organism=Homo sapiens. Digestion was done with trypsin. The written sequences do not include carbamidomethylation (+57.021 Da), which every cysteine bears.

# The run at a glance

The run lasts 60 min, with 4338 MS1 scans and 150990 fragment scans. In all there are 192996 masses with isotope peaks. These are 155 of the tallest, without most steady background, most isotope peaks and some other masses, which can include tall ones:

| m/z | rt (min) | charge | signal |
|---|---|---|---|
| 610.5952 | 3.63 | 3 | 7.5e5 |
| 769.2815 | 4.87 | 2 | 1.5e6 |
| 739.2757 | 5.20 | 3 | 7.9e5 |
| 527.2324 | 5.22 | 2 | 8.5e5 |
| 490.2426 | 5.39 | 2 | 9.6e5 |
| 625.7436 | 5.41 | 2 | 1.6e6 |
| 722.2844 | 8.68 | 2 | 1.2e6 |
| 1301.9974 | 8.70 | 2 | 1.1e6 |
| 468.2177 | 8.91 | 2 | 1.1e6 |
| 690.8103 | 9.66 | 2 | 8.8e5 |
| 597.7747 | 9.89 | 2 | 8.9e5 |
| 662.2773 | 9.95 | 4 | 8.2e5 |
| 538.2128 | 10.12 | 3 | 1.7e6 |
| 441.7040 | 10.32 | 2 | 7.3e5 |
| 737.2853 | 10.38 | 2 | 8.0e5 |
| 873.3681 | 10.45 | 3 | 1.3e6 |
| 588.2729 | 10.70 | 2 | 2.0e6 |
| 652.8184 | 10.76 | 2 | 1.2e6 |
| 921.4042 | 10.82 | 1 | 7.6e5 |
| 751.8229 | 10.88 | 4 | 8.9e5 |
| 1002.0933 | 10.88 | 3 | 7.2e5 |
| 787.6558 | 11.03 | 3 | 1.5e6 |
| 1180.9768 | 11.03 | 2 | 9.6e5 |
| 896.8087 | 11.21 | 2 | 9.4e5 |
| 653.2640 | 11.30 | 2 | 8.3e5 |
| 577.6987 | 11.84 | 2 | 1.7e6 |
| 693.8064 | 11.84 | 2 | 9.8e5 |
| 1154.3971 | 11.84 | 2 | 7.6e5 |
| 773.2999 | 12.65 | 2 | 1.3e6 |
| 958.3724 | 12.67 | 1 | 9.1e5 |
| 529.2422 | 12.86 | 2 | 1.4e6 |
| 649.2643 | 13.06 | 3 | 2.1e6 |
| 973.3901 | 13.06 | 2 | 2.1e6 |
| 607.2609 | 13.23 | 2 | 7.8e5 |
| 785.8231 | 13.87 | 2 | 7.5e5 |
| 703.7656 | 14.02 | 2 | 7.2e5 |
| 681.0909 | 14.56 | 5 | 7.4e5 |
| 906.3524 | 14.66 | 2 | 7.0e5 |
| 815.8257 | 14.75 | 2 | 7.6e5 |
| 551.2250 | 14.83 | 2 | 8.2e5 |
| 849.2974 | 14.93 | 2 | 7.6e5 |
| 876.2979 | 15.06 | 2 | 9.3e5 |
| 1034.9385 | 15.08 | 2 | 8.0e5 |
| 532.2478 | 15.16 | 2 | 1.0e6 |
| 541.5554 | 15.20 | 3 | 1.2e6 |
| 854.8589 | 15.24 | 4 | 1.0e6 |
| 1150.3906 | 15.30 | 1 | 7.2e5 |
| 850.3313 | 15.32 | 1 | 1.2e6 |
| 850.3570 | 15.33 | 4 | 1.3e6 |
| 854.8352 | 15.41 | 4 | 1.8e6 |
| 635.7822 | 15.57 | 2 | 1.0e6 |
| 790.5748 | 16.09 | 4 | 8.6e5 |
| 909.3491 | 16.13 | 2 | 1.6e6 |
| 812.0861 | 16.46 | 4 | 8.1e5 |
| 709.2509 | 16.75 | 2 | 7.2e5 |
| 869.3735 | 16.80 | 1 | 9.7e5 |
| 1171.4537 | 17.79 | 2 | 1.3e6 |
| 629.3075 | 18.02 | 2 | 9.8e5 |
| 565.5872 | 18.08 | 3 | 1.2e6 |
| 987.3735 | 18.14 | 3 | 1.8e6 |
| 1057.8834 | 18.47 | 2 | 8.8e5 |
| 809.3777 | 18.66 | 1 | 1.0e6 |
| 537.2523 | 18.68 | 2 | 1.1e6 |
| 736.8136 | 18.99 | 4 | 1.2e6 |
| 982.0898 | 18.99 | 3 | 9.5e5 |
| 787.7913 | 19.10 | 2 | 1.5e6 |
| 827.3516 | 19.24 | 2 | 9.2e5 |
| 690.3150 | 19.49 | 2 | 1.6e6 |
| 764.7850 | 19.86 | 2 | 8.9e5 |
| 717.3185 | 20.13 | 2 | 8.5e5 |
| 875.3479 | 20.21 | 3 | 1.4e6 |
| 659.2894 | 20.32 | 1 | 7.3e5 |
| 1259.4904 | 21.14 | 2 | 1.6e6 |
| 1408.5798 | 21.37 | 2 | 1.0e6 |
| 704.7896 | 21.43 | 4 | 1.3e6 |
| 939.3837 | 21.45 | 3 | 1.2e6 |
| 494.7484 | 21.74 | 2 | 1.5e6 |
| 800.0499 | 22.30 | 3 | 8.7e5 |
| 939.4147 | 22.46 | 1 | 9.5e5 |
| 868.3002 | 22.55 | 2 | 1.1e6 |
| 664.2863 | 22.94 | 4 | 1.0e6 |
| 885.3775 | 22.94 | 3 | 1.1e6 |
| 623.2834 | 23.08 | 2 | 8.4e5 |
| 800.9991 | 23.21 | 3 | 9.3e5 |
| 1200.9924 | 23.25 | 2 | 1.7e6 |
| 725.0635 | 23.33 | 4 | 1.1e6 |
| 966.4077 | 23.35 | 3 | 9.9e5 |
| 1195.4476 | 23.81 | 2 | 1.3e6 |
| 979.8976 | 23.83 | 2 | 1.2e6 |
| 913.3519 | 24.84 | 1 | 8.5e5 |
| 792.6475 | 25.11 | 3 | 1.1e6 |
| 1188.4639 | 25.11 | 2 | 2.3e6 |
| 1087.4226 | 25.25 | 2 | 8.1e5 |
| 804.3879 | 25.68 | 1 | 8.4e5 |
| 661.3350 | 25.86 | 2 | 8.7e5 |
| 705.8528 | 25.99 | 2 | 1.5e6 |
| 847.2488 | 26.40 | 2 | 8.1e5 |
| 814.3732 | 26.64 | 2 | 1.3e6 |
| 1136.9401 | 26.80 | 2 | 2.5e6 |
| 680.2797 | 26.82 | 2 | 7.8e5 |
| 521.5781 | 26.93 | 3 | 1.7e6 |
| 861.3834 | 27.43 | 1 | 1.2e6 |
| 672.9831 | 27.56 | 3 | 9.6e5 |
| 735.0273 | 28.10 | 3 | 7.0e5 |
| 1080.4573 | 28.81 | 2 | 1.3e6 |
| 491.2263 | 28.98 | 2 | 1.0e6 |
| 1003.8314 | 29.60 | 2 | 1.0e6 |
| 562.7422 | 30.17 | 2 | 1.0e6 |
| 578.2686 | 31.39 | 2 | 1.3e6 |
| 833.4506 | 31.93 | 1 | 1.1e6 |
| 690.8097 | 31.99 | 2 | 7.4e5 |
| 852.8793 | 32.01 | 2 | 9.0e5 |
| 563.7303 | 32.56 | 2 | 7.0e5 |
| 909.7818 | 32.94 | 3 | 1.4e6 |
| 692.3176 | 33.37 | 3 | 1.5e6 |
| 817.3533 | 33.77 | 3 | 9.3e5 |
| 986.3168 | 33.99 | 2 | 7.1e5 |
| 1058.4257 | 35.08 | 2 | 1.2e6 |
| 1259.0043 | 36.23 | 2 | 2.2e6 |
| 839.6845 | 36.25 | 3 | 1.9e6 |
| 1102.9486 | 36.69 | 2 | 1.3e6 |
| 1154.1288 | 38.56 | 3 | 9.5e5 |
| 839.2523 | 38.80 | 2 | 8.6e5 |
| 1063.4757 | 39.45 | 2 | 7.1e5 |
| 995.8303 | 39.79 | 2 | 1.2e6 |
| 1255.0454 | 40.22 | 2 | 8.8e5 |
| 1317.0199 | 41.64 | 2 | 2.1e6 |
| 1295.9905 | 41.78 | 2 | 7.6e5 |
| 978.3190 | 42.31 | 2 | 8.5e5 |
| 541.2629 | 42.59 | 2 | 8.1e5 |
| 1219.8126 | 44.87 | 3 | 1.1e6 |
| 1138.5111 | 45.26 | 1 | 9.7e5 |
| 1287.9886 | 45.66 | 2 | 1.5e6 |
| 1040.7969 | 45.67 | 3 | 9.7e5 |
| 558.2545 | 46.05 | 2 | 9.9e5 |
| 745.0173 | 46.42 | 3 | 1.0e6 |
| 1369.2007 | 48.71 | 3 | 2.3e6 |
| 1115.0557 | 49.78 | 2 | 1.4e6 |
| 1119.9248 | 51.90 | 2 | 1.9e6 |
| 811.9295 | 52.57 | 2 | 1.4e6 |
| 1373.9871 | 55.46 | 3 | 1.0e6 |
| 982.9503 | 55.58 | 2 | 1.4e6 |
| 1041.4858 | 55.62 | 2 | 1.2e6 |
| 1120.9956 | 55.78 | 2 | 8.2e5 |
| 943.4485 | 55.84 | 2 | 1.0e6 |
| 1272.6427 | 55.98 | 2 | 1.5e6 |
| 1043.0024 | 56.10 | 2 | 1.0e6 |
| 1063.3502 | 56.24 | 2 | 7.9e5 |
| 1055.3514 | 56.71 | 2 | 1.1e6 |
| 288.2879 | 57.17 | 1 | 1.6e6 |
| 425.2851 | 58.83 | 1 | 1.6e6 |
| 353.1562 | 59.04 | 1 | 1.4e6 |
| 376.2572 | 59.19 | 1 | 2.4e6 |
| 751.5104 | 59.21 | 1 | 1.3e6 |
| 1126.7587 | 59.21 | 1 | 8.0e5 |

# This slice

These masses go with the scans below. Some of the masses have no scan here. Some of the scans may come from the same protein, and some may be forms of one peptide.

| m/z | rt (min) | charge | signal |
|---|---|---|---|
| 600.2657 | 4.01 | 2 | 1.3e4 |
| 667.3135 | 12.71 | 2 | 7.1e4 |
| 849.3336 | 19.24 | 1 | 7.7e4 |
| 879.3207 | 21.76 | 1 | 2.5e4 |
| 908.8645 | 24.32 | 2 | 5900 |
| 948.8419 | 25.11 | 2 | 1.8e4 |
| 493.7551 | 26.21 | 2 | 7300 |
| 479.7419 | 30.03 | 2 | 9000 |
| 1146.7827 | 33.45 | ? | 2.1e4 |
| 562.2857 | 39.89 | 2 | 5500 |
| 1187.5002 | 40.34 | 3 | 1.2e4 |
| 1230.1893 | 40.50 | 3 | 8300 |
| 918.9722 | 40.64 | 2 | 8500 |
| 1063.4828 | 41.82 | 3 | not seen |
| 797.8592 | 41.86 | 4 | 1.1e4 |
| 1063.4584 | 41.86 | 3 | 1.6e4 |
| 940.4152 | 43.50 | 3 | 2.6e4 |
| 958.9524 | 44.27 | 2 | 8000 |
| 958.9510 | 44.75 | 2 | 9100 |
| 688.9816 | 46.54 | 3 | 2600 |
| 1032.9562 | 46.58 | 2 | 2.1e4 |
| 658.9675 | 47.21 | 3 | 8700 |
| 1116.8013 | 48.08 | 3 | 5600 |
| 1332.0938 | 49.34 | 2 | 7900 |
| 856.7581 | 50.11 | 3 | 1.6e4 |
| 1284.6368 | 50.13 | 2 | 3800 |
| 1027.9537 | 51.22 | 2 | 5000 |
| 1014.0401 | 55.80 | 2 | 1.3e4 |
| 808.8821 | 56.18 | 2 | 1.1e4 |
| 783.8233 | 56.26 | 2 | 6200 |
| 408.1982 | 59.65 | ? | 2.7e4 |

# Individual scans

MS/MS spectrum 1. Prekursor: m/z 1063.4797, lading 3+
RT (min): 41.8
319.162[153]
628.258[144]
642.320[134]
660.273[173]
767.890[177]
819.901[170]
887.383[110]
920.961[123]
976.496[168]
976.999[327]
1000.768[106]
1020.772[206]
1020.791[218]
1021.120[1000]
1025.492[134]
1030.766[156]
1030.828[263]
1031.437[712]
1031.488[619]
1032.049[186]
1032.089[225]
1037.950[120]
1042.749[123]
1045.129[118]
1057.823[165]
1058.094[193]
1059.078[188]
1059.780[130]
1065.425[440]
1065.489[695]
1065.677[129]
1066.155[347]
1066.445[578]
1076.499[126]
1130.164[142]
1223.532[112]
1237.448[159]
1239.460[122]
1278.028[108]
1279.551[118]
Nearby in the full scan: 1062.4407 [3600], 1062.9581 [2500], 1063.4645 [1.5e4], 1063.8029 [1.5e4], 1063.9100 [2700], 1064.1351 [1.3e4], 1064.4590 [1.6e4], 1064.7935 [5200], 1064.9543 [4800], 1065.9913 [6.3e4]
Assigned peaks: 319.162 y3 +GDK, 660.273 y6 +PED, 1237.448 y11, 819.901 b15(2+), 976.496 b18(2+) +LSL, 887.383 y16-H2O(2+), 1030.828 precursor-H3PO4(3+), 1057.823 precursor-NH3(3+), 976.999 b18(2+) iso1
Proposed sequence: LLHQHDGSGSLHDIQLSLPSS[Phospho]PEPEDGDK (toss-up, 45%); or LLHQHDGSGSLHDIQLSLPS[Phospho]SPEPEDGDK (long shot, 15%)
Localization is not certain.

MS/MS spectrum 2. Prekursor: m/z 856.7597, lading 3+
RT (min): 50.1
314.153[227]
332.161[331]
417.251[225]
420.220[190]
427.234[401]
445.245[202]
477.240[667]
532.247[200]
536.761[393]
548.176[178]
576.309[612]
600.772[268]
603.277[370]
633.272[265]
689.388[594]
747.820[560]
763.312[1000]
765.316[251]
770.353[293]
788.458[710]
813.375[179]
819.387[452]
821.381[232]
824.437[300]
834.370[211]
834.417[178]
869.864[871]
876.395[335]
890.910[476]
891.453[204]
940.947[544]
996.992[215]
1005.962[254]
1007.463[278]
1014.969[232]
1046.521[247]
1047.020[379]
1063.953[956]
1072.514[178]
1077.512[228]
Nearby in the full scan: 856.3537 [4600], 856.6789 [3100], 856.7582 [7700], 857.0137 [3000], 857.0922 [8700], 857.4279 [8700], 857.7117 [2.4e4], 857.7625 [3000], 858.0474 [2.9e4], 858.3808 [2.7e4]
Assigned peaks: 420.220 y4, 477.240 y5 +G, 576.309 y6 +V, 689.388 y7 +L, 788.458 y8 +V, 834.370 b14(2+), 890.910 b15(2+) +I, 996.992 b17(2+) +VL, 1046.521 b18(2+) +V, 891.453 b16-H3PO4(2+), 1047.020 b18(2+) iso1
Proposed sequence: VLEDS[Phospho]DLKKSDIDEIVLVGGSTR (toss-up, 45%); or VLEDSDLKKS[Phospho]DIDEIVLVGGSTR (toss-up, 45%)
Localization is not certain.

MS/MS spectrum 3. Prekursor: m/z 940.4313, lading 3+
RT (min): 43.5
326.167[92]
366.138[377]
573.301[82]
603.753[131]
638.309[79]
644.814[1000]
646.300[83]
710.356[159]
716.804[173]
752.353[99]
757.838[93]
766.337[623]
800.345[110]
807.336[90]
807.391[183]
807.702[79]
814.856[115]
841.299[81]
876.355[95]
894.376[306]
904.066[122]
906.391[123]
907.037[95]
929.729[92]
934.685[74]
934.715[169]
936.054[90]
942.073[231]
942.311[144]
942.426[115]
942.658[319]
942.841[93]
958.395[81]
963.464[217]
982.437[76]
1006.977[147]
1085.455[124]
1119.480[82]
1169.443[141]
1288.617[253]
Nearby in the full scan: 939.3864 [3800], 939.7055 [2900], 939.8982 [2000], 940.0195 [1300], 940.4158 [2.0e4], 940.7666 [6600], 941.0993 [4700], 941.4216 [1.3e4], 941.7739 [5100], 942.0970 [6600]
Assigned peaks: 1288.617 y13, 644.814 y13(2+), 807.391 y16(2+) +PEV, 963.464 y20(2+), 1006.977 y21(2+) +S, 807.336 b7, 894.376 b8 +S, 1119.480 b11 +PAG, 603.753 b12(2+) +S, 716.804 b14(2+) +PE, 766.337 b15(2+) +V, 814.856 b16(2+) +P, 876.355 b8-H2O, 757.838 b15-NH3(2+), 326.167 internal-LPD
Proposed sequence: RS[Phospho]LPDSASPAGSPEVPGPCSSSAGLDLK (toss-up, 55%); or RSLPDS[Phospho]ASPAGSPEVPGPCSSSAGLDLK (long shot, 30%)
Localization is not certain.

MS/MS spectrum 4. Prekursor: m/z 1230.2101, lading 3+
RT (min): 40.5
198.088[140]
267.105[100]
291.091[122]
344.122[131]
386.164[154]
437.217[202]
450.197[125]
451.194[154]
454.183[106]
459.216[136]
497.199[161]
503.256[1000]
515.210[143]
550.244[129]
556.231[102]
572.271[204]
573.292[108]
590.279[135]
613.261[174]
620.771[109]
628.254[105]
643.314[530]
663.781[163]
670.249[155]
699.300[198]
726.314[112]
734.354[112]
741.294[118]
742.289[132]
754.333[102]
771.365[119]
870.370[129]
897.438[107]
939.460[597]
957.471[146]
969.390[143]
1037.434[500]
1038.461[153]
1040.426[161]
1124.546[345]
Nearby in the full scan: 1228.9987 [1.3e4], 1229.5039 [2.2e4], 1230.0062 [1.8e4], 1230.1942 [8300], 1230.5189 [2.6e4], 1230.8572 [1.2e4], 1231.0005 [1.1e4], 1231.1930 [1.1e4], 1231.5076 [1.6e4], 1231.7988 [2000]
Assigned peaks: 503.256 y5, 670.249 y6 +S[Phospho], 741.294 y7 +A, 1037.434 y10 +PAQ, 450.197 b4, 613.261 b5 +Y, 870.370 b7 +QE, 572.271 y6-H3PO4, 643.314 y7-H3PO4, 771.365 y8-H3PO4, 939.460 y10-H3PO4, 1124.546 y12-H3PO4, 386.164 internal-QEQ, 515.210 internal-QEQE
Proposed sequence: ASQYYQEQEQAAAAAAAASTQAQQGQPAQAS[Phospho]PSSGR (very likely, 90%)

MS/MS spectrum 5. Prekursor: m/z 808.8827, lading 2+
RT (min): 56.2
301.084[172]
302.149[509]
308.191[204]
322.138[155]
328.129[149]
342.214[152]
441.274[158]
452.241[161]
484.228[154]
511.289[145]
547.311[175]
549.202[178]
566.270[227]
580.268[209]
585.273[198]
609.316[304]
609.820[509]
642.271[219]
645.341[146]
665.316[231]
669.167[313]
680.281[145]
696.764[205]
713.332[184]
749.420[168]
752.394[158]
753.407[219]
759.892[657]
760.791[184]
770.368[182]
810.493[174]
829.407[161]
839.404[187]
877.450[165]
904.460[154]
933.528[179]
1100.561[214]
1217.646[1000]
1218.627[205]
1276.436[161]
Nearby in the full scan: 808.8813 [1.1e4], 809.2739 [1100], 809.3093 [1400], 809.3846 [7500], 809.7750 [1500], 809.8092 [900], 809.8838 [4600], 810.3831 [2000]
Assigned peaks: 749.420 y7, 1217.646 y11, 609.316 y11(2+), 302.149 b3-H3PO4, 770.368 b7-H3PO4, 759.892 precursor-H3PO4(2+)
Proposed sequence: T[Phospho]FAPEEISAMVLTK (toss-up, 60%)

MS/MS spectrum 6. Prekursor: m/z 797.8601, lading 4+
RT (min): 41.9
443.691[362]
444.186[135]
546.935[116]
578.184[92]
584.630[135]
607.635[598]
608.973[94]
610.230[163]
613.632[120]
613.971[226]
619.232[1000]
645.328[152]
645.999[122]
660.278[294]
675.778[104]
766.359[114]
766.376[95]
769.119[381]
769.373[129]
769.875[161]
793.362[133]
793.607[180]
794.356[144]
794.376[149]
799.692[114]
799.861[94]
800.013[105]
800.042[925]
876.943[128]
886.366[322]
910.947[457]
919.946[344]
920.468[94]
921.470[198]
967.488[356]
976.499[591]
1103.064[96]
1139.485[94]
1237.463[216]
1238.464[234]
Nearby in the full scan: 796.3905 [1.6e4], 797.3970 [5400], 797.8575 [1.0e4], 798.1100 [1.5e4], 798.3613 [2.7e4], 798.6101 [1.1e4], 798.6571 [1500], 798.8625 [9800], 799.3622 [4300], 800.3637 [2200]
Assigned peaks: 660.278 y6, 886.366 y8 +PE, 443.691 y8(2+), 1237.463 y11 +PSS[Phospho], 619.232 y11(2+), 675.778 y12(2+) +L, 546.935 b15(3+), 584.630 b16(3+) +L, 919.946 b17(2+) +S, 613.632 b17(3+), 976.499 b18(2+) +L, 1139.485 y11-H3PO4, 610.230 y11-H2O(2+), 910.947 b17-H2O(2+), 967.488 b18-H2O(2+), 1103.064 b21-H3PO4(2+), 793.362 precursor-H2O(4+), 793.607 precursor-NH3(4+), 578.184 internal-PSS[Phospho]PE, 613.971 b17(3+) iso1, 1238.464 y11 iso1
Proposed sequence: LLHQHDGSGSLHDIQLSLPSS[Phospho]PEPEDGDK (toss-up, 50%); or LLHQHDGSGSLHDIQLSLPS[Phospho]SPEPEDGDK (long shot, 10%)
Localization is not certain.

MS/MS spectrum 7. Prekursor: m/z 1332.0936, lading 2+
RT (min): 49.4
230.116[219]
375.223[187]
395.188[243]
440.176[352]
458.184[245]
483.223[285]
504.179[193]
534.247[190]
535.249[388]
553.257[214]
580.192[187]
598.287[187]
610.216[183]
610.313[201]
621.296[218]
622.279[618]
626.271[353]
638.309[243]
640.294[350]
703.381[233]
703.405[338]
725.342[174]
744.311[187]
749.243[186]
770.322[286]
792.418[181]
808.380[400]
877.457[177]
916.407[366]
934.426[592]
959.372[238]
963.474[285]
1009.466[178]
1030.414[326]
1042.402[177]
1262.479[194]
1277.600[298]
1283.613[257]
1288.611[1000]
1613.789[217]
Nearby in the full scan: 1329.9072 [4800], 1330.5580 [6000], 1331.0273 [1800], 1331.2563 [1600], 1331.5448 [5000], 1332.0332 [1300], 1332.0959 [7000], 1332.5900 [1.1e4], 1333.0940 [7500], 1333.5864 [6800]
Assigned peaks: 375.223 y3 +DLK, 703.405 y7, 877.457 y9 +SS, 1288.611 y13, 1613.789 y16 +PEV, 963.474 y20(2+), 580.192 b5, 395.188 b4-H3PO4, 553.257 b6-H3PO4, 640.294 b7-H3PO4, 808.380 b9-H3PO4, 1277.600 b14-H3PO4, 458.184 internal-PDSAS
Proposed sequence: S[Phospho]LPDSASPAGSPEVPGPCSSSAGLDLK (likely, 75%); or SLPDSAS[Phospho]PAGSPEVPGPCSSSAGLDLK (long shot, 10%)
Localization is not certain.

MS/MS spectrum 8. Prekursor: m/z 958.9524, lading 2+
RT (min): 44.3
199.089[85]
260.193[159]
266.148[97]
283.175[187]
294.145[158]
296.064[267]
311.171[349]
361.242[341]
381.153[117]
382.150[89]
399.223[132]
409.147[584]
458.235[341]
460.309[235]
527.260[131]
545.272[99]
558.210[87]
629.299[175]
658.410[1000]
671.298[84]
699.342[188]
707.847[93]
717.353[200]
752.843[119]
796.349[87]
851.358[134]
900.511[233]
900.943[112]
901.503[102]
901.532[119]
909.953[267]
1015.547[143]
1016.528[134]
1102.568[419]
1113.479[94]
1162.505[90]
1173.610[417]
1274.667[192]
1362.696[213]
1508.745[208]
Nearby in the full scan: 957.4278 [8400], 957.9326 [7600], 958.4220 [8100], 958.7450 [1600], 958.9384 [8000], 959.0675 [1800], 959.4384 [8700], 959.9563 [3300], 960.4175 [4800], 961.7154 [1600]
Assigned peaks: 260.193 y2 +IK, 361.242 y3 +T, 460.309 y4 +V, 658.410 y6 +PT, 900.511 y8 +NQ, 1015.547 y9 +D, 1102.568 y10 +S, 1173.610 y11 +A, 1274.667 y12 +T, 1508.745 y14 +FS, 296.064 b2 +S[Phospho]Q, 409.147 b3 +I, 311.171 b3-H3PO4, 458.235 b4-H3PO4, 545.272 b5-H3PO4, 717.353 b7-H3PO4, 381.153 a3, 909.953 precursor-H3PO4(2+), 399.223 internal-PTVT
Proposed sequence: S[Phospho]QIFSTASDNQPTVTIK (near certain, 99%)

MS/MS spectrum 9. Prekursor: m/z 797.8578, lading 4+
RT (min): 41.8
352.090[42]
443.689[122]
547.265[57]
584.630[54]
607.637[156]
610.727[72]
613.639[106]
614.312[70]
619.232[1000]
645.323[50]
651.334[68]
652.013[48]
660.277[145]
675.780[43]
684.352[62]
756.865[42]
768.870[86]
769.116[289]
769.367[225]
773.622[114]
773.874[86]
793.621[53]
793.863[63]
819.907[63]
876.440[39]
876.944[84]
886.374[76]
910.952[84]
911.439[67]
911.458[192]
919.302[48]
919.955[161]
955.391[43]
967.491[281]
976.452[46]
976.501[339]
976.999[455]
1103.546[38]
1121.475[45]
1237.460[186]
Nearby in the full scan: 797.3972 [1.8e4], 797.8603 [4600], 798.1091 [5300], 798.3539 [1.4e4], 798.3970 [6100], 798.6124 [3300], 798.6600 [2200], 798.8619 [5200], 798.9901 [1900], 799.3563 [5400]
Assigned peaks: 660.277 y6, 886.374 y8 +PE, 443.689 y8(2+), 1237.460 y11 +PSS[Phospho], 619.232 y11(2+), 675.780 y12(2+) +L, 819.907 b15(2+), 876.440 b16(2+) +L, 584.630 b16(3+), 919.955 b17(2+) +S, 613.639 b17(3+), 976.501 b18(2+) +L, 651.334 b18(3+), 976.452 b27(3+), 955.391 y9-H3PO4, 610.727 y11-NH3(2+), 910.952 b17-H2O(2+), 911.439 b17-NH3(2+), 967.491 b18-H2O(2+), 352.090 internal-PSS[Phospho], 976.999 b18(2+) iso1
Proposed sequence: LLHQHDGSGSLHDIQLSLPSS[Phospho]PEPEDGDK (very likely, 85%); or LLHQHDGSGSLHDIQLSLPS[Phospho]SPEPEDGDK (long shot, 5%)
Localization is not certain.

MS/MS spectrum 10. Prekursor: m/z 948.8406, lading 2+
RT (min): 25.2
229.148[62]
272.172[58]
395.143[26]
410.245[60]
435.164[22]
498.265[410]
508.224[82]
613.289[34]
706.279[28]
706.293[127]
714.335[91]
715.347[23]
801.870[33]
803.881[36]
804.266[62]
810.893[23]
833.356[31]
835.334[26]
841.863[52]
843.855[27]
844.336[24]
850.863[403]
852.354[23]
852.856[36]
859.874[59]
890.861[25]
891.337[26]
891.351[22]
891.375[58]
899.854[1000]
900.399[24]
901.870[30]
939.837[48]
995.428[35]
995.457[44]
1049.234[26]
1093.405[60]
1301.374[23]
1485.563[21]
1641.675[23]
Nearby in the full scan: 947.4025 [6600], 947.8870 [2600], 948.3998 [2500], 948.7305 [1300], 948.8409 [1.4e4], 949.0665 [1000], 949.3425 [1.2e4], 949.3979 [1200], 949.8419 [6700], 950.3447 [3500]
Assigned peaks: 272.172 y2 +PR, 498.265 y4 +PE, 613.289 y5 +D, 714.335 y6 +T, 1093.405 y9 +PS[Phospho]D, 395.143 b3 +RAS[Phospho], 508.224 b4 +I, 804.266 b6 +S[Phospho]E, 995.428 y9-H3PO4, 410.245 b4-H3PO4, 706.293 b6-H3PO4, 899.854 precursor-H3PO4(2+), 939.837 precursor-H2O(2+)
Proposed sequence: RAS[Phospho]IS[Phospho]EPS[Phospho]DTDPEPR (likely, 65%)

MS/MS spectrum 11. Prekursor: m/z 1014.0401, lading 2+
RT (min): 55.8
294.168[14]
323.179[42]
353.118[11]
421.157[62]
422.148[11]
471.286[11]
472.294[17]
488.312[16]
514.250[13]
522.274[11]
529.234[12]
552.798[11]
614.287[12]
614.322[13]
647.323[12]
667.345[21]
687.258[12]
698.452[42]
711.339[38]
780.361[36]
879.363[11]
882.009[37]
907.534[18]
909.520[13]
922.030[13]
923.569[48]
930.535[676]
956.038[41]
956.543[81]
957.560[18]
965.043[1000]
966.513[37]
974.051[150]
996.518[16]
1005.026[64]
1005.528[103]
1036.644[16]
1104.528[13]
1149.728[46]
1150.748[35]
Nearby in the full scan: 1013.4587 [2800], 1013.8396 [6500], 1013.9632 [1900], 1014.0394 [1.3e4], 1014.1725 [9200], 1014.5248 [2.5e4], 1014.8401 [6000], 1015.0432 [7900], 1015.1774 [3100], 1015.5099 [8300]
Assigned peaks: 488.312 y4, 698.452 y6 +PI, 923.569 y9 +PGA, 1036.644 y10 +L, 1149.728 y11 +L, 882.009 y17(2+), 930.535 y18(2+) +P, 421.157 b3 +S[Phospho]PR, 471.286 y4-NH3, 922.030 y18-NH3(2+), 323.179 b3-H3PO4, 780.361 b8-H3PO4, 965.043 precursor-H3PO4(2+), 1005.026 precursor-H2O(2+), 1005.528 precursor-NH3(2+)
Proposed sequence: S[Phospho]PRPTGSDLLPGAPILSLR (very likely, 90%)

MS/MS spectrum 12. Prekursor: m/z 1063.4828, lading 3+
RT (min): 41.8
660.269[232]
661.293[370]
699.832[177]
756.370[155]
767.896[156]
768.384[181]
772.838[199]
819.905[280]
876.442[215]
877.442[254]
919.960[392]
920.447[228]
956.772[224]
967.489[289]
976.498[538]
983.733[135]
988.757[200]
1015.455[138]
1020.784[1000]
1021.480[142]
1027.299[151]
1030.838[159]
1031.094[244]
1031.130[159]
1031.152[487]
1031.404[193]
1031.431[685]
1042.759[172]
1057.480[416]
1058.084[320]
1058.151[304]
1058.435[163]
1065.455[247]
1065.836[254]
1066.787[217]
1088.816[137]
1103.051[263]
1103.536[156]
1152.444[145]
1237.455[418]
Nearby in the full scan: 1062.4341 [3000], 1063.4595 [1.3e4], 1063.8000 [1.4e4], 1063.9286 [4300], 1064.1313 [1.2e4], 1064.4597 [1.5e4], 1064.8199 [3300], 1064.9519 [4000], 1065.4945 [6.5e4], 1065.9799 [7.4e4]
Same neutral mass as scan 9, in a different charge state and at about the same time. Recurring here: scan 9's b15(2+), b16(2+), b17(2+), b18(2+) and y11.
Assigned peaks: 1237.455 y11, 819.905 b15(2+), 876.442 b16(2+) +L, 919.960 b17(2+) +S, 976.498 b18(2+) +L, 1015.455 b10-NH3, 967.489 b18-H2O(2+), 1103.051 b21-H3PO4(2+), 1030.838 precursor-H3PO4(3+), 1057.480 precursor-H2O(3+)
Proposed sequence: LLHQHDGSGSLHDIQLSLPSS[Phospho]PEPEDGDK (toss-up, 55%); or LLHQHDGSGSLHDIQLSLPS[Phospho]SPEPEDGDK (long shot, 5%)
Localization is not certain.

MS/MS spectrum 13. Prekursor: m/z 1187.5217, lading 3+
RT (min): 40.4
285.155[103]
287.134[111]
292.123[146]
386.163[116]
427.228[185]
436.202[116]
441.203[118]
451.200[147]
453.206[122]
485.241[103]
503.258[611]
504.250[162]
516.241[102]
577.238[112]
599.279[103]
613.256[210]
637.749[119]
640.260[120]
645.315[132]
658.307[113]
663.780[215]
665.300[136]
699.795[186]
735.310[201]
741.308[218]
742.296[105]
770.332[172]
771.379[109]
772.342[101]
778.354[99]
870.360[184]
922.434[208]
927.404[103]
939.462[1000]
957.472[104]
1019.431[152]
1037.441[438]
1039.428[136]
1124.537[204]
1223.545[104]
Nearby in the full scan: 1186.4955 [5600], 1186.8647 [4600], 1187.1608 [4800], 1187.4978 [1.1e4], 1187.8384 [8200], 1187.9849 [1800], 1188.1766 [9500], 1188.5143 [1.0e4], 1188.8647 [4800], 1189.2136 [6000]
Assigned peaks: 503.258 y5, 1037.441 y10, 287.134 b3 +ASQ, 613.256 b5 +YY, 741.308 b6 +Q, 870.360 b7 +E, 485.241 y5-H2O, 771.379 y8-H3PO4, 939.462 y10-H3PO4, 1019.431 y10-H2O, 1124.537 y12-H3PO4, 285.155 internal-AAAA, 386.163 internal-QEQ
Proposed sequence: ASQYYQEQEQAAAAAAAASTQAQGQPAQAS[Phospho]PSSGR (toss-up, 60%)

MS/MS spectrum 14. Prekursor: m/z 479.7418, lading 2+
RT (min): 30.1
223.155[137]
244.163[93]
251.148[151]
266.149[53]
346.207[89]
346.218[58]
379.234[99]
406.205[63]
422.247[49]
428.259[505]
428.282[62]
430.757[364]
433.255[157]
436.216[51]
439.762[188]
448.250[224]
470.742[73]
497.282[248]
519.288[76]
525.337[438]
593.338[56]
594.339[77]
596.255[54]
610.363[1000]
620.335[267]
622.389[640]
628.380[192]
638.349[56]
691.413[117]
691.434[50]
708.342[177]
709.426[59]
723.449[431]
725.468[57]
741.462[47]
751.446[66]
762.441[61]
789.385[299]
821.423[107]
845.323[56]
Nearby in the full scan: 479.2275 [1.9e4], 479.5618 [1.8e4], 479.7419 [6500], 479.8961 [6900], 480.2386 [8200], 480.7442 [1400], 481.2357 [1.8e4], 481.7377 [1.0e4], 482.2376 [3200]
Assigned peaks: 428.259 y4, 708.342 y6 +LS[Phospho], 821.423 y7 +L, 251.148 b2 +HL, 497.282 y5-H3PO4, 610.363 y6-H3PO4, 723.449 y7-H3PO4, 346.218 b3-H2O, 433.255 b4-H3PO4, 223.155 a2, 430.757 precursor-H3PO4(2+), 470.742 precursor-H2O(2+)
Proposed sequence: HLLS[Phospho]PVGR (near certain, 99%)

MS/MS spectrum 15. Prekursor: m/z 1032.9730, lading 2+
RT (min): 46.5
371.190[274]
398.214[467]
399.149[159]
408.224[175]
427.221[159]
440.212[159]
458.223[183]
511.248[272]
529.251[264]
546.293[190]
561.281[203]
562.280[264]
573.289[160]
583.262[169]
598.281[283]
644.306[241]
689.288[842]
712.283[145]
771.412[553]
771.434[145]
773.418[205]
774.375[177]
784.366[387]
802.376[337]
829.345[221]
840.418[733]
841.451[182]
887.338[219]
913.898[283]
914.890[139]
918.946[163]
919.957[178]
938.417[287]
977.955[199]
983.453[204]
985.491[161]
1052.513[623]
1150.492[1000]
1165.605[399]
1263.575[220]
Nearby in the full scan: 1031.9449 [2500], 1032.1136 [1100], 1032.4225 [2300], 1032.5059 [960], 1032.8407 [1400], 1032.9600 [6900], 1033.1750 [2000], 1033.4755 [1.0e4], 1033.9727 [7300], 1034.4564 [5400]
Assigned peaks: 398.214 y3 +HNK, 561.281 y4 +Y, 771.412 y6 +PL, 938.417 y7 +S[Phospho], 1150.492 y9 +PD, 1263.575 y10 +L, 529.251 b5, 689.288 b6 +C, 802.376 b7 +I, 1052.513 y9-H3PO4, 1165.605 y10-H3PO4, 511.248 b5-H2O, 784.366 b7-H2O, 774.375 a7, 371.190 internal-IQE, 458.223 internal-SIQE
Proposed sequence: ASIQECILPDS[Phospho]PLYHNK (near certain, 99%)

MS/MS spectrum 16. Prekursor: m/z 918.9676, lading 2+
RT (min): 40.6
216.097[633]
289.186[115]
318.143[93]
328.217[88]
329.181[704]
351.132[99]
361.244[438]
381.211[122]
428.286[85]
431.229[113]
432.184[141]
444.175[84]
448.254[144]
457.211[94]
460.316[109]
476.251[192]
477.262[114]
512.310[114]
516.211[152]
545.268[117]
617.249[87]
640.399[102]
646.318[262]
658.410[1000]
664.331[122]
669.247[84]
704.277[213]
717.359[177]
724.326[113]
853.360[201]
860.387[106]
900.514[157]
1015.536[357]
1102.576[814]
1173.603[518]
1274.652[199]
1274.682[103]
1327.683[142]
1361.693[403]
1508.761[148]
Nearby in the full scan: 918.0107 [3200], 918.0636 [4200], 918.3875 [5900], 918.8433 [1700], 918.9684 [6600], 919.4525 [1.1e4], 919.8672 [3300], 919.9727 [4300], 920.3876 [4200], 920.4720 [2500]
Relative to scan 8, the neutral mass is about 79.97 Da lighter. The peaks in common include that scan's y4, y6, y8, y9, y10, y11, y12 and y14. Moved by the same mass: scan 8's b2 to 216.097, b3 to 329.181.
Assigned peaks: 361.244 y3 +TIK, 460.316 y4 +V, 658.410 y6 +PT, 900.514 y8 +NQ, 1015.536 y9 +D, 1102.576 y10 +S, 1173.603 y11 +A, 1274.652 y12 +T, 1361.693 y13 +S, 1508.761 y14 +F, 216.097 b2 +SQ, 329.181 b3 +I, 476.251 b4 +F, 664.331 b6 +ST, 640.399 y6-H2O, 545.268 b5-H2O, 646.318 b6-H2O, 717.359 b7-H2O, 448.254 a4, 512.310 internal-PTVTI
Proposed sequence: SQIFSTASDNQPTVTIK (near certain, 99%)

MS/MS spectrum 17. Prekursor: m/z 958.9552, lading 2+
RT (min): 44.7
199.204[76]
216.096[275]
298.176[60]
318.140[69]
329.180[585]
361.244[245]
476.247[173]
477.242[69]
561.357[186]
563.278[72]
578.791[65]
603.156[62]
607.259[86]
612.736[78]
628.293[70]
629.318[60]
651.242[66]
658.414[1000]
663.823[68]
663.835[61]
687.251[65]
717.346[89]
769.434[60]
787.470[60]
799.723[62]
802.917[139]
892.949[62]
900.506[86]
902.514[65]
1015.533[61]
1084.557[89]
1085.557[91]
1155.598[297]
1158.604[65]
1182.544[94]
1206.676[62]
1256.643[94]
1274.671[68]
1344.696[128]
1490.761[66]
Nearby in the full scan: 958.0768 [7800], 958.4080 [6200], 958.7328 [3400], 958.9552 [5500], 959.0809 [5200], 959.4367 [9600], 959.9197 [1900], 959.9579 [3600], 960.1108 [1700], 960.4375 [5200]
Same precursor as scan 8 and at about the same time. A modification may sit on another residue here, which would move the fragments between the two sites. The peaks in common include that scan's y3, y6, y8 and y9.
Assigned peaks: 361.244 y3 +TIK, 561.357 y5 +TV, 658.414 y6 +P, 900.506 y8 +NQ, 1015.533 y9 +D, 216.096 b2 +SQ, 329.180 b3 +I, 476.247 b4 +F, 563.278 b5 +S, 769.434 y7-NH3, 1084.557 y10-H3PO4, 1155.598 y11-H3PO4, 1256.643 y12-H3PO4, 717.346 b7-H2O, 298.176 internal-PTV, 1085.557 y10-H3PO4 iso1
Proposed sequence: SQIFSTAS[Phospho]DNQPTVTIK (near certain, 98%)

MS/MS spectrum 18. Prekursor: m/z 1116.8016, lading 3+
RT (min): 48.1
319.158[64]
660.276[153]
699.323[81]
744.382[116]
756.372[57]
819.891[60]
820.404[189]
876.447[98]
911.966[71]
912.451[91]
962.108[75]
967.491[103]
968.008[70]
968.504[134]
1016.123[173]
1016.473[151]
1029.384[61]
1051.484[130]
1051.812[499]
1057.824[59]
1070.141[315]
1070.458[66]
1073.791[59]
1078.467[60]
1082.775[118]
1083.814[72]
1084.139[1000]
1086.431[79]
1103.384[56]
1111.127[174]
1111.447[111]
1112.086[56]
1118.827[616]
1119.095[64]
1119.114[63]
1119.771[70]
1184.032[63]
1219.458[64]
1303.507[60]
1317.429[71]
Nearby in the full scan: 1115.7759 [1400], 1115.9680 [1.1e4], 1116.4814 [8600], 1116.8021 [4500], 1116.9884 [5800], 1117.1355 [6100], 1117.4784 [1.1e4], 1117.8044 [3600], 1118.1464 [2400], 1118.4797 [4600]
Against scan 9, this peptide measures about 159.98 Da heavier. Shared peaks include that scan's b15(2+), b16(2+) and y6.
Assigned peaks: 319.158 y3 +GDK, 660.276 y6 +PED, 1317.429 y11, 744.382 b6, 699.323 b13(2+), 819.891 b15(2+) +IQ, 876.447 b16(2+) +L, 1016.473 b18(2+) +S[Phospho]L, 1219.458 y11-H3PO4, 967.491 b18-H3PO4(2+), 1084.139 precursor-H3PO4(3+), 1111.127 precursor-NH3(3+)
Proposed sequence: LLHQHDGSGSLHDIQLS[Phospho]LPS[Phospho]S[Phospho]PEPEDGDK (very likely, 85%)

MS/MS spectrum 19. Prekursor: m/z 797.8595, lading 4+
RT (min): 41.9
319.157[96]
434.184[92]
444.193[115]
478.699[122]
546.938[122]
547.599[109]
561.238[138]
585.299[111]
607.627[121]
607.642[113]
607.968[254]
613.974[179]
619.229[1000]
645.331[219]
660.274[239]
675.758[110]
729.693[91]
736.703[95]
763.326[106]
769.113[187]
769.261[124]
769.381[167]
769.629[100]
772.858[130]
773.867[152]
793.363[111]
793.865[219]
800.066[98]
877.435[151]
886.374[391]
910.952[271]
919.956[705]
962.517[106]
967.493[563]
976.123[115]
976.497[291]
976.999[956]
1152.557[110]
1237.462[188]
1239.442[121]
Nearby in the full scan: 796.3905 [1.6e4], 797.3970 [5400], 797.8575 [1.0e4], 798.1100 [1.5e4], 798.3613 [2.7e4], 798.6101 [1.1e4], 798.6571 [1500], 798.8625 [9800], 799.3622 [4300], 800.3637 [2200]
The same precursor as scan 9 and at about the same time. Recurring here: scan 9's b17(2+), b18(2+), y6, y8, y11 and y11(2+).
Assigned peaks: 319.157 y3 +GDK, 434.184 y4 +D, 660.274 y6 +PE, 886.374 y8 +PE, 1237.462 y11 +PSS[Phospho], 619.229 y11(2+), 546.938 b15(3+), 919.956 b17(2+) +LS, 976.497 b18(2+) +L, 910.952 b17-H2O(2+), 967.493 b18-H2O(2+), 793.363 precursor-H2O(4+)
Proposed sequence: LLHQHDGSGSLHDIQLSLPSS[Phospho]PEPEDGDK (likely, 80%); or LLHQHDGSGSLHDIQLSLPS[Phospho]SPEPEDGDK (long shot, 10%)
Localization is not certain.

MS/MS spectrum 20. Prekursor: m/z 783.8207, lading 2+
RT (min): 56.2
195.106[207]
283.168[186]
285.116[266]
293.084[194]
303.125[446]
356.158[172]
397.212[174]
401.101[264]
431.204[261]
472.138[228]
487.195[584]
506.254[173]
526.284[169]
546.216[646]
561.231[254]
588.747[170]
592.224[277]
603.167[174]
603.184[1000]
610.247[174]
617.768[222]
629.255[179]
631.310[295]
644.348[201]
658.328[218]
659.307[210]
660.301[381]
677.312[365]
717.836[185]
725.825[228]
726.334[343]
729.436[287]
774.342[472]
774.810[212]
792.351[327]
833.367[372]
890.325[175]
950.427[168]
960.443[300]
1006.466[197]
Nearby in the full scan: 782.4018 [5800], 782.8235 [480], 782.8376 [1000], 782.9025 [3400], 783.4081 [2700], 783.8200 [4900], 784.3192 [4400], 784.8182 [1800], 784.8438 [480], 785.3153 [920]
Assigned peaks: 401.101 y3 +SS[Phospho]Q, 472.138 y4 +A, 603.184 y5 +M, 890.325 y8 +SSI, 677.312 b6, 303.125 y3-H3PO4, 792.351 y8-H3PO4, 659.307 b6-H2O, 833.367 b8-H2O, 774.810 precursor-H2O(2+)
Proposed sequence: IDFDSVSSIMASS[Phospho]Q (likely, 65%); or IDFDSVSSIMAS[Phospho]SQ (long shot, 20%)
Localization is not certain.

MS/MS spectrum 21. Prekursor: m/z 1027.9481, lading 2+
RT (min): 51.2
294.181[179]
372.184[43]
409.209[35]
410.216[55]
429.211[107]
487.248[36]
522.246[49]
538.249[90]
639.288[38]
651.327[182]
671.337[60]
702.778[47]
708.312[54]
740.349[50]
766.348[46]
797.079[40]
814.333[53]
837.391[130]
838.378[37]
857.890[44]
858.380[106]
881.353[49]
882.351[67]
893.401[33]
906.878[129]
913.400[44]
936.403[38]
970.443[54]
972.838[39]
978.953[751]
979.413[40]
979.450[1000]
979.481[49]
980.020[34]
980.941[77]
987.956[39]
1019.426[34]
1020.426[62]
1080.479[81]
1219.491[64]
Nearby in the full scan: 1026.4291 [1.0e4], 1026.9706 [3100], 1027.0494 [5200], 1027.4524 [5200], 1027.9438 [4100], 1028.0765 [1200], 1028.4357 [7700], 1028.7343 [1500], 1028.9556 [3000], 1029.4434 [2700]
Assigned peaks: 294.181 y2 +FK, 409.209 y3 +D, 538.249 y4 +E, 651.327 y5 +I, 766.348 y6 +D, 837.391 y7 +A, 1080.479 y9 +QD, 906.878 y14(2+), 429.211 b3 +IEW, 671.337 b5 +LE, 702.778 b11(2+), 881.353 b14(2+) +IED, 708.312 y12-H3PO4(2+), 857.890 y14-H3PO4(2+), 740.349 b6-H3PO4, 978.953 precursor-H3PO4(2+), 1019.426 precursor-NH3(2+), 979.450 precursor-H3PO4(2+) iso1
Proposed sequence: IEWLES[Phospho]HQDADIEDFK (near certain, 99%)

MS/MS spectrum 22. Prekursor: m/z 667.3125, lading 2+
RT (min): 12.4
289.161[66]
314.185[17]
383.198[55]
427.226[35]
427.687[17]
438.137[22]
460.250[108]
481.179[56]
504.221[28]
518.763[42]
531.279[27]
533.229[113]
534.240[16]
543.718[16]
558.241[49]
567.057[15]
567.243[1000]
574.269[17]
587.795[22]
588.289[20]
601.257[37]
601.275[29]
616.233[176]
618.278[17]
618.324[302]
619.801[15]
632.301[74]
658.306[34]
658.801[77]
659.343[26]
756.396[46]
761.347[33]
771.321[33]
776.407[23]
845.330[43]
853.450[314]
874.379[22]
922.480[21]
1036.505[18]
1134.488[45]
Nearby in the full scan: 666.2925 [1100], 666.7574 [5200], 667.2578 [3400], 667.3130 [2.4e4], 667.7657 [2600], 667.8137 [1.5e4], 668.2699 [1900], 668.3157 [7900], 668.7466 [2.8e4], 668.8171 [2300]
Assigned peaks: 460.250 y4, 531.279 y5 +A, 659.343 y6 +Q, 756.396 y7 +P, 853.450 y8 +P, 427.226 y8(2+), 1134.488 y10 +NS[Phospho], 314.185 b3 +AKN, 481.179 b4 +S[Phospho], 874.379 b8, 922.480 y9-H3PO4, 1036.505 y10-H3PO4, 518.763 y10-H3PO4(2+), 383.198 b4-H3PO4, 289.161 b6-H3PO4(2+), 776.407 b8-H3PO4, 618.324 precursor-H3PO4(2+), 658.306 precursor-H2O(2+), 658.801 precursor-NH3(2+)
Proposed sequence: AKNS[Phospho]PPQAPSTR (near certain, 99%)

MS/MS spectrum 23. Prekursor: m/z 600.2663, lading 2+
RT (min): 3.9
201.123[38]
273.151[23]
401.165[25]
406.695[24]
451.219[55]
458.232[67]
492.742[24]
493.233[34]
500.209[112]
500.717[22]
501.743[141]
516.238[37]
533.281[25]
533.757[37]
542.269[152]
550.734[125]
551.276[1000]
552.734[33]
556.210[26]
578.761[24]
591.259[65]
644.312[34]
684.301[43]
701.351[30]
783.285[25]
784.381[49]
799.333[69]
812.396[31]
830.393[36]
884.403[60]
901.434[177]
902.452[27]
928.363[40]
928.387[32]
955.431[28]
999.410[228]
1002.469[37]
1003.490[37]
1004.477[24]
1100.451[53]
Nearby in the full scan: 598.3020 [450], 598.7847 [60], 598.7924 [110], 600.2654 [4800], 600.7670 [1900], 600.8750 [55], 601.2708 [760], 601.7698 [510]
Assigned peaks: 556.210 y5, 684.301 y6 +K, 799.333 y7 +D, 928.387 y8 +E, 999.410 y9 +A, 500.209 y9(2+), 1100.451 y10 +T, 550.734 y10(2+), 201.123 b2 +VT, 516.238 b5 +AED, 701.351 b7 +KG, 458.232 y5-H3PO4, 830.393 y8-H3PO4, 901.434 y9-H3PO4, 451.219 y9-H3PO4(2+), 1002.469 y10-H3PO4, 501.743 y10-H3PO4(2+), 784.381 b8-H3PO4, 955.431 b10-H3PO4, 551.276 precursor-H3PO4(2+), 591.259 precursor-H2O(2+)
Proposed sequence: VTAEDKGT[Phospho]GNK (near certain, 99%)

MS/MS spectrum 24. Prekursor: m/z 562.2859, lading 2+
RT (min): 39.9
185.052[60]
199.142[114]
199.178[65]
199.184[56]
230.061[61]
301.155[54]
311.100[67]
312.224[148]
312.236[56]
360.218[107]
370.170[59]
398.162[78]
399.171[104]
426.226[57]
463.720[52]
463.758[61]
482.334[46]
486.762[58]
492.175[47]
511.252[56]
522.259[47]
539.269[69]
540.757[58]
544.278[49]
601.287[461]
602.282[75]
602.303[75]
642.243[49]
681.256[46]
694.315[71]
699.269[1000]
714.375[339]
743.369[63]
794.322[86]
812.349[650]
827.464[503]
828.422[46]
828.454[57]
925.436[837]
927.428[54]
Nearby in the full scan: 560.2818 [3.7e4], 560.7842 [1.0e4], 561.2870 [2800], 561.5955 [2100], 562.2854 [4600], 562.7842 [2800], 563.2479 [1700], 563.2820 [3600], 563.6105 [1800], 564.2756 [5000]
Assigned peaks: 360.218 y4, 642.243 y6 +DS[Phospho], 699.269 y7 +G, 812.349 y8 +I, 925.436 y9 +L, 199.142 b2 +VV, 312.224 b3 +L, 482.334 b5 +IG, 544.278 y6-H3PO4, 601.287 y7-H3PO4, 681.256 y7-H2O, 301.155 y7-H3PO4(2+), 714.375 y8-H3PO4, 794.322 y8-H2O, 398.162 y8-NH3(2+), 827.464 y9-H3PO4, 463.758 y10-H3PO4(2+)
Proposed sequence: VVLIGDS[Phospho]GVGK (very likely, 85%)

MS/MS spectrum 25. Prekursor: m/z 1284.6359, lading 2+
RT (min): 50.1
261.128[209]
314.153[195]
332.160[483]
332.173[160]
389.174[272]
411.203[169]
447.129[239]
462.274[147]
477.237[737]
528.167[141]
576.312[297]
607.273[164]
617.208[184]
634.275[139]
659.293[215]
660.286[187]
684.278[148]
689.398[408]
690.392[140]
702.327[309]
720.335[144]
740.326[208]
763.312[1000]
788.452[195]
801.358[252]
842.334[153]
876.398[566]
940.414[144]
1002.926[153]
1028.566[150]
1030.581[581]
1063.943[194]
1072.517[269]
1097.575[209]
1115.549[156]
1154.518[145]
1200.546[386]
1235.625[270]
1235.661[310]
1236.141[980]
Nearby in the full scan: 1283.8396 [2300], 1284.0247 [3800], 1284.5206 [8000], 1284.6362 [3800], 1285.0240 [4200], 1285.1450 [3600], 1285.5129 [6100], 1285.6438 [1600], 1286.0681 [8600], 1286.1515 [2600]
Assigned peaks: 477.237 y5, 576.312 y6 +V, 689.398 y7 +L, 788.452 y8 +V, 1030.581 y10 +EI, 659.293 b6, 1028.566 b9 +LKK, 1097.575 b10-H3PO4, 1235.661 precursor-H3PO4(2+)
Proposed sequence: VLEDSDLKKS[Phospho]DIDEIVLVGGSTR (very likely, 90%)

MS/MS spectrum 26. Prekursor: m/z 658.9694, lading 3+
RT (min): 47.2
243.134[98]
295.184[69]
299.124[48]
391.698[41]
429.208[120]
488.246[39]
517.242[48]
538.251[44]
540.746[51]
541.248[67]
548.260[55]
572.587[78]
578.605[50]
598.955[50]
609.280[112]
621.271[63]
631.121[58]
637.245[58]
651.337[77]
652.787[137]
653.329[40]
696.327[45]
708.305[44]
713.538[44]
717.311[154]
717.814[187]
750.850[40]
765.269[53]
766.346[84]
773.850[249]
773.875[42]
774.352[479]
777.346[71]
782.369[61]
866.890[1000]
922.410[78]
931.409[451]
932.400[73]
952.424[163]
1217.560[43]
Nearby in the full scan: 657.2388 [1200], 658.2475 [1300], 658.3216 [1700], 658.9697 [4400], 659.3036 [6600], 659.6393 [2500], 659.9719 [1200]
Compared with scan 21, this peptide measures about 80.00 Da lighter. Shared peaks include that scan's b3, y4 and y5. Shifted by that mass, divided by the ion's charge: scan 21's y14(2+) to 866.890.
Assigned peaks: 538.251 y4, 651.337 y5 +I, 952.424 y8 +DAD, 540.746 y9(2+) +Q, 1217.560 y10 +H, 609.280 y10(2+), 652.787 y11(2+) +S, 717.311 y12(2+) +E, 773.850 y13(2+) +L, 866.890 y14(2+) +W, 931.409 y15(2+) +E, 243.134 b2 +IE, 429.208 b3 +W, 708.305 y12-H2O(2+), 922.410 y15-H2O(2+), 653.329 b5-H2O, 541.248 y9(2+) iso1, 717.814 y12(2+) iso1
Proposed sequence: IEWLESHQDADIEDFK (near certain, 99%)

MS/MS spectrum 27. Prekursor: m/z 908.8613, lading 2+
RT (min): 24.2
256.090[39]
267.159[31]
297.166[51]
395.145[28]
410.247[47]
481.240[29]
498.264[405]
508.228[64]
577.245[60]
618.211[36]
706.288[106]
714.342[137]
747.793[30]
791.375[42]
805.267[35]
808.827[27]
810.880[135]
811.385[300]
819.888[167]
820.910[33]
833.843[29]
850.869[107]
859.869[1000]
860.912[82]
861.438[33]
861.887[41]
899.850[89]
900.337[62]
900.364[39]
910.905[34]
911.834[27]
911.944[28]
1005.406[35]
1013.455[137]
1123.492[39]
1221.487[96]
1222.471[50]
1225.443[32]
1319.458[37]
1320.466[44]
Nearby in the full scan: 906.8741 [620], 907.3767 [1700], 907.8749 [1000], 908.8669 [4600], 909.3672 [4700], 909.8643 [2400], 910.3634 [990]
Assigned peaks: 498.264 y4, 714.342 y6 +TD, 1013.455 y9 +PSD, 395.145 b3 +RAS[Phospho], 508.228 b4 +I, 1319.458 b11, 481.240 y4-NH3, 297.166 b3-H3PO4, 577.245 b5-H3PO4, 706.288 b6-H3PO4, 1005.406 b9-H3PO4, 1221.487 b11-H3PO4, 859.869 precursor-H3PO4(2+), 899.850 precursor-H2O(2+), 1320.466 b11 iso1
Proposed sequence: RAS[Phospho]IS[Phospho]EPSDTDPEPR (very likely, 90%)

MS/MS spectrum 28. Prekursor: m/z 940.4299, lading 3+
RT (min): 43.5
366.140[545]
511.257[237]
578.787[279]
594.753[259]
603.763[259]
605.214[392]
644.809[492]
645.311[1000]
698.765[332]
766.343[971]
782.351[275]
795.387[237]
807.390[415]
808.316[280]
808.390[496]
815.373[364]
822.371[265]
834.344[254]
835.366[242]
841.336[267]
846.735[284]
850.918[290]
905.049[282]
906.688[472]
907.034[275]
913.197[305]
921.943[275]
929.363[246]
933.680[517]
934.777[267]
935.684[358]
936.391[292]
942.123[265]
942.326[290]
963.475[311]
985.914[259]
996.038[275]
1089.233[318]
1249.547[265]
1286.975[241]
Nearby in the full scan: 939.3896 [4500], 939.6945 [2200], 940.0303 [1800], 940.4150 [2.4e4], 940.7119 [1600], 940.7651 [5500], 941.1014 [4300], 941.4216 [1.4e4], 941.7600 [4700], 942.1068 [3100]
Assigned peaks: 644.809 y13(2+), 807.390 y16(2+) +PEV, 850.918 y17(2+) +S, 963.475 y20(2+) +PAG, 603.763 b12(2+), 766.343 b15(2+) +PEV, 511.257 b11-H3PO4(2+), 594.753 b12-H2O(2+), 934.777 precursor-NH3(3+)
Proposed sequence: RSLPDSAS[Phospho]PAGSPEVPGPCSSSAGLDLK (toss-up, 45%); or RSLPDS[Phospho]ASPAGSPEVPGPCSSSAGLDLK (long shot, 10%); or RS[Phospho]LPDSASPAGSPEVPGPCSSSAGLDLK (long shot, 5%)
Localization is not certain.

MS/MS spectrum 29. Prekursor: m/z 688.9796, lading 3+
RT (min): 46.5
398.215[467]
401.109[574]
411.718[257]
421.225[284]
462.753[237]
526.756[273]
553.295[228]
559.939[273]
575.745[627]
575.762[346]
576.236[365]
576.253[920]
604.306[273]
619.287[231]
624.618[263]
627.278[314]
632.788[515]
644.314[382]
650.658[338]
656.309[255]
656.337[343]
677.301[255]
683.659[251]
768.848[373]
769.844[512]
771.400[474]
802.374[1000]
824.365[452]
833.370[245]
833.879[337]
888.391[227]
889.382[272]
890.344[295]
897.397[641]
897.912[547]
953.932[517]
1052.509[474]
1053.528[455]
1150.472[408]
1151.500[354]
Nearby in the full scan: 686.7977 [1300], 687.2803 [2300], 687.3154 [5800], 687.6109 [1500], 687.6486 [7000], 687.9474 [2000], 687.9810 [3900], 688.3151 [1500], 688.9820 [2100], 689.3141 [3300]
The same neutral mass as scan 15, at another charge and at about the same time. The peaks in common include that scan's b7, y3, y6 and y9.
Assigned peaks: 398.215 y3 +HNK, 771.400 y6 +PLY, 1150.472 y9 +PDS[Phospho], 575.745 y9(2+), 768.848 y12(2+) +CIL, 833.370 y13(2+) +E, 897.397 y14(2+) +Q, 953.932 y15(2+) +I, 802.374 b7, 1052.509 y9-H3PO4, 526.756 y9-H3PO4(2+), 824.365 y13-H2O(2+), 888.391 y14-H2O(2+), 656.337 precursor-H3PO4(3+)
Proposed sequence: ASIQECILPDS[Phospho]PLYHNK (near certain, 99%)

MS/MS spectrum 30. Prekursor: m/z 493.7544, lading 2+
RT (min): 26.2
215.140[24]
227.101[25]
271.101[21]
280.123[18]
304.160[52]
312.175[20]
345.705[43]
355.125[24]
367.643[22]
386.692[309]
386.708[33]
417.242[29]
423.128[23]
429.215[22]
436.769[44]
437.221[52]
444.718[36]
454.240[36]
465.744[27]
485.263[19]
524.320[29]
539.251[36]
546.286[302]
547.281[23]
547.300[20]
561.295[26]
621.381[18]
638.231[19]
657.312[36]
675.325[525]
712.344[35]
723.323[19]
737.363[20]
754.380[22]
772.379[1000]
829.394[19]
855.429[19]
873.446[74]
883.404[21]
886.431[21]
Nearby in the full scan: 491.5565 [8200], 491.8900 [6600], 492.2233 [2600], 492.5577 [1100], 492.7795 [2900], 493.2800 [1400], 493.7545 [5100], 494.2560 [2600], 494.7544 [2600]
Assigned peaks: 304.160 y2 +ER, 417.242 y3 +I, 546.286 y4 +E, 675.325 y5 +E, 772.379 y6 +P, 386.692 y6(2+), 437.221 y7(2+) +T, 215.140 b2 +LT, 657.312 y5-H2O, 754.380 y6-H2O, 855.429 y7-H2O, 227.101 internal-PE
Proposed sequence: LTPEEIER (very likely, 90%); or LTPEELER (long shot, 5%)
These differ only by I and L, which have the same mass.

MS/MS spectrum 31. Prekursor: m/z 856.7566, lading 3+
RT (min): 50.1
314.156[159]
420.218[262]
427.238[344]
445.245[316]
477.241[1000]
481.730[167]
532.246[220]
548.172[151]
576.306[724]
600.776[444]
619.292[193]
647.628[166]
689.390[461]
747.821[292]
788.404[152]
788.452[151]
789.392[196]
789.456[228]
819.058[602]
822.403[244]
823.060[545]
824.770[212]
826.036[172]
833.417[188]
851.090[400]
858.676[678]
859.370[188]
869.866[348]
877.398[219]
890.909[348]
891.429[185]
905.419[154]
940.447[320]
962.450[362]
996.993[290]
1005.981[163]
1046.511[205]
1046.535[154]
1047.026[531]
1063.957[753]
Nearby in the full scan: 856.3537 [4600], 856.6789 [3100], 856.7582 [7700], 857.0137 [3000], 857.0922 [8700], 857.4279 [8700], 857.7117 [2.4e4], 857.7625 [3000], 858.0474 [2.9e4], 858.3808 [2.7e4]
Assigned peaks: 420.218 y4, 477.241 y5 +G, 576.306 y6 +V, 689.390 y7 +L, 788.452 y8 +V, 890.909 b15(2+), 940.447 b16(2+) +V, 996.993 b17(2+) +L, 1046.535 b18(2+) +V, 851.090 precursor-NH3(3+)
Proposed sequence: VLEDS[Phospho]DLKKSDIDEIVLVGGSTR (long shot, 30%); or VLEDSDLKKS[Phospho]DIDEIVLVGGSTR (long shot, 30%)
Localization is not certain.

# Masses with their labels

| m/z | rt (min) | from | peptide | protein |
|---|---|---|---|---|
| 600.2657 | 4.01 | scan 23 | VTAEDKGT[Phospho]GNK | HSPA5 |
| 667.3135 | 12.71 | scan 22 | AKNS[Phospho]PPQAPSTR | STK11IP |
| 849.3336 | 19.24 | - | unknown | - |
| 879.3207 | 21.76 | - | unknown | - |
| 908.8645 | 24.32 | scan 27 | RAS[Phospho]IS[Phospho]EPSDTDPEPR | STK11IP |
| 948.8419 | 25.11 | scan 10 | RAS[Phospho]IS[Phospho]EPS[Phospho]DTDPEPR (uncertain) | STK11IP, if the peptide is right |
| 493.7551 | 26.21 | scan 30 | LTPEEIER | HSPA5 (or a close relative) |
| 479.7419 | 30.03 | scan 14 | HLLS[Phospho]PVGR | SMPD4 |
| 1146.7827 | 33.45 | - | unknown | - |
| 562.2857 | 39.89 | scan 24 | VVLIGDS[Phospho]GVGK | RAB11B (or a close relative) |
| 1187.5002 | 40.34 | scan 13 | ASQYYQEQEQAAAAAAAASTQAQGQPAQAS[Phospho]PSSGR (uncertain) | a variant or close relative of MINDY2, if the peptide is right |
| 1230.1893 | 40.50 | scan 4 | ASQYYQEQEQAAAAAAAASTQAQQGQPAQAS[Phospho]PSSGR | MINDY2 |
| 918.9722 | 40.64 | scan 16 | SQIFSTASDNQPTVTIK | HSPA5 |
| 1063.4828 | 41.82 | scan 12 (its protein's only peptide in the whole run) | LLHQHDGSGSLHDIQLSLPSS[Phospho]PEPEDGDK (uncertain) | CCSER2, if the peptide is right (rests on one peptide) |
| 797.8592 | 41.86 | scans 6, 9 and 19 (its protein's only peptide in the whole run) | LLHQHDGSGSLHDIQLSLPSS[Phospho]PEPEDGDK (site uncertain) | CCSER2 (rests on one peptide) |
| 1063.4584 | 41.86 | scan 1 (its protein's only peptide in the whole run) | LLHQHDGSGSLHDIQLSLPSS[Phospho]PEPEDGDK (only a guess) | CCSER2, if the peptide is right (rests on one peptide) |
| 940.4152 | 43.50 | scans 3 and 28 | RS[Phospho]LPDSASPAGSPEVPGPCSSSAGLDLK (site uncertain) | MINDY2 |
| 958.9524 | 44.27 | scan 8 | S[Phospho]QIFSTASDNQPTVTIK | HSPA5 |
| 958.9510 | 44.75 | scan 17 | SQIFSTAS[Phospho]DNQPTVTIK | HSPA5 |
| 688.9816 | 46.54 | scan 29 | ASIQECILPDS[Phospho]PLYHNK | SMPD4 |
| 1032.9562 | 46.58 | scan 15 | ASIQECILPDS[Phospho]PLYHNK | SMPD4 |
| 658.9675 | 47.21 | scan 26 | IEWLESHQDADIEDFK | HSPA5 |
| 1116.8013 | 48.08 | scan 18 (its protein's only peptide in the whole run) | LLHQHDGSGSLHDIQLS[Phospho]LPS[Phospho]S[Phospho]PEPEDGDK | CCSER2 (rests on one peptide) |
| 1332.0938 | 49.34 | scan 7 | S[Phospho]LPDSASPAGSPEVPGPCSSSAGLDLK (site uncertain) | MINDY2 |
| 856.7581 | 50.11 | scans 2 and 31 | VLEDS[Phospho]DLKKSDIDEIVLVGGSTR (site uncertain) | HSPA5 |
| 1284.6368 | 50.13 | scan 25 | VLEDSDLKKS[Phospho]DIDEIVLVGGSTR | HSPA5 |
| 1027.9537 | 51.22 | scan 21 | IEWLES[Phospho]HQDADIEDFK | HSPA5 |
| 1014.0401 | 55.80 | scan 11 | S[Phospho]PRPTGSDLLPGAPILSLR | STK11IP |
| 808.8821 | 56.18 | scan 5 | T[Phospho]FAPEEISAMVLTK (uncertain) | HSPA5, if the peptide is right |
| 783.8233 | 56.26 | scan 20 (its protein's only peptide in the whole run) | IDFDSVSSIMASS[Phospho]Q (site uncertain) | EIF3K (rests on one peptide) |
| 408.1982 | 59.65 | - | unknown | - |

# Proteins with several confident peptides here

- Scans 2, 8, 16, 17, 21, 23, 25, 26 and 30: 5 peptides of Endoplasmic reticulum chaperone BiP (HSPA5, P11021). These scans cover residues 345-367, 448-464, 511-521, 533-540 and 602-617 of its 654 residues. 1 of the peptides could also come from a close relative. Scans 5 and 31 may belong here too.
- Scans 3, 4 and 7: 3 peptides of Ubiquitin carboxyl-terminal hydrolase MINDY-2 (MINDY2, Q8NBR6). These scans cover residues 61-88 and 557-592 of its 621 residues. Scans 13 and 28 may belong here too.
- Scans 11, 22 and 27: 3 peptides of Serine/threonine-protein kinase 11-interacting protein (STK11IP, Q8N1F8). These scans cover residues 385-399, 599-617 and 758-769 of its 1088 residues. Scan 10 may belong here too.
- Scans 14, 15 and 29: 2 peptides of Sphingomyelin phosphodiesterase 4 (SMPD4, Q9NXE4). These scans cover residues 159-175 and 789-796 of its 866 residues.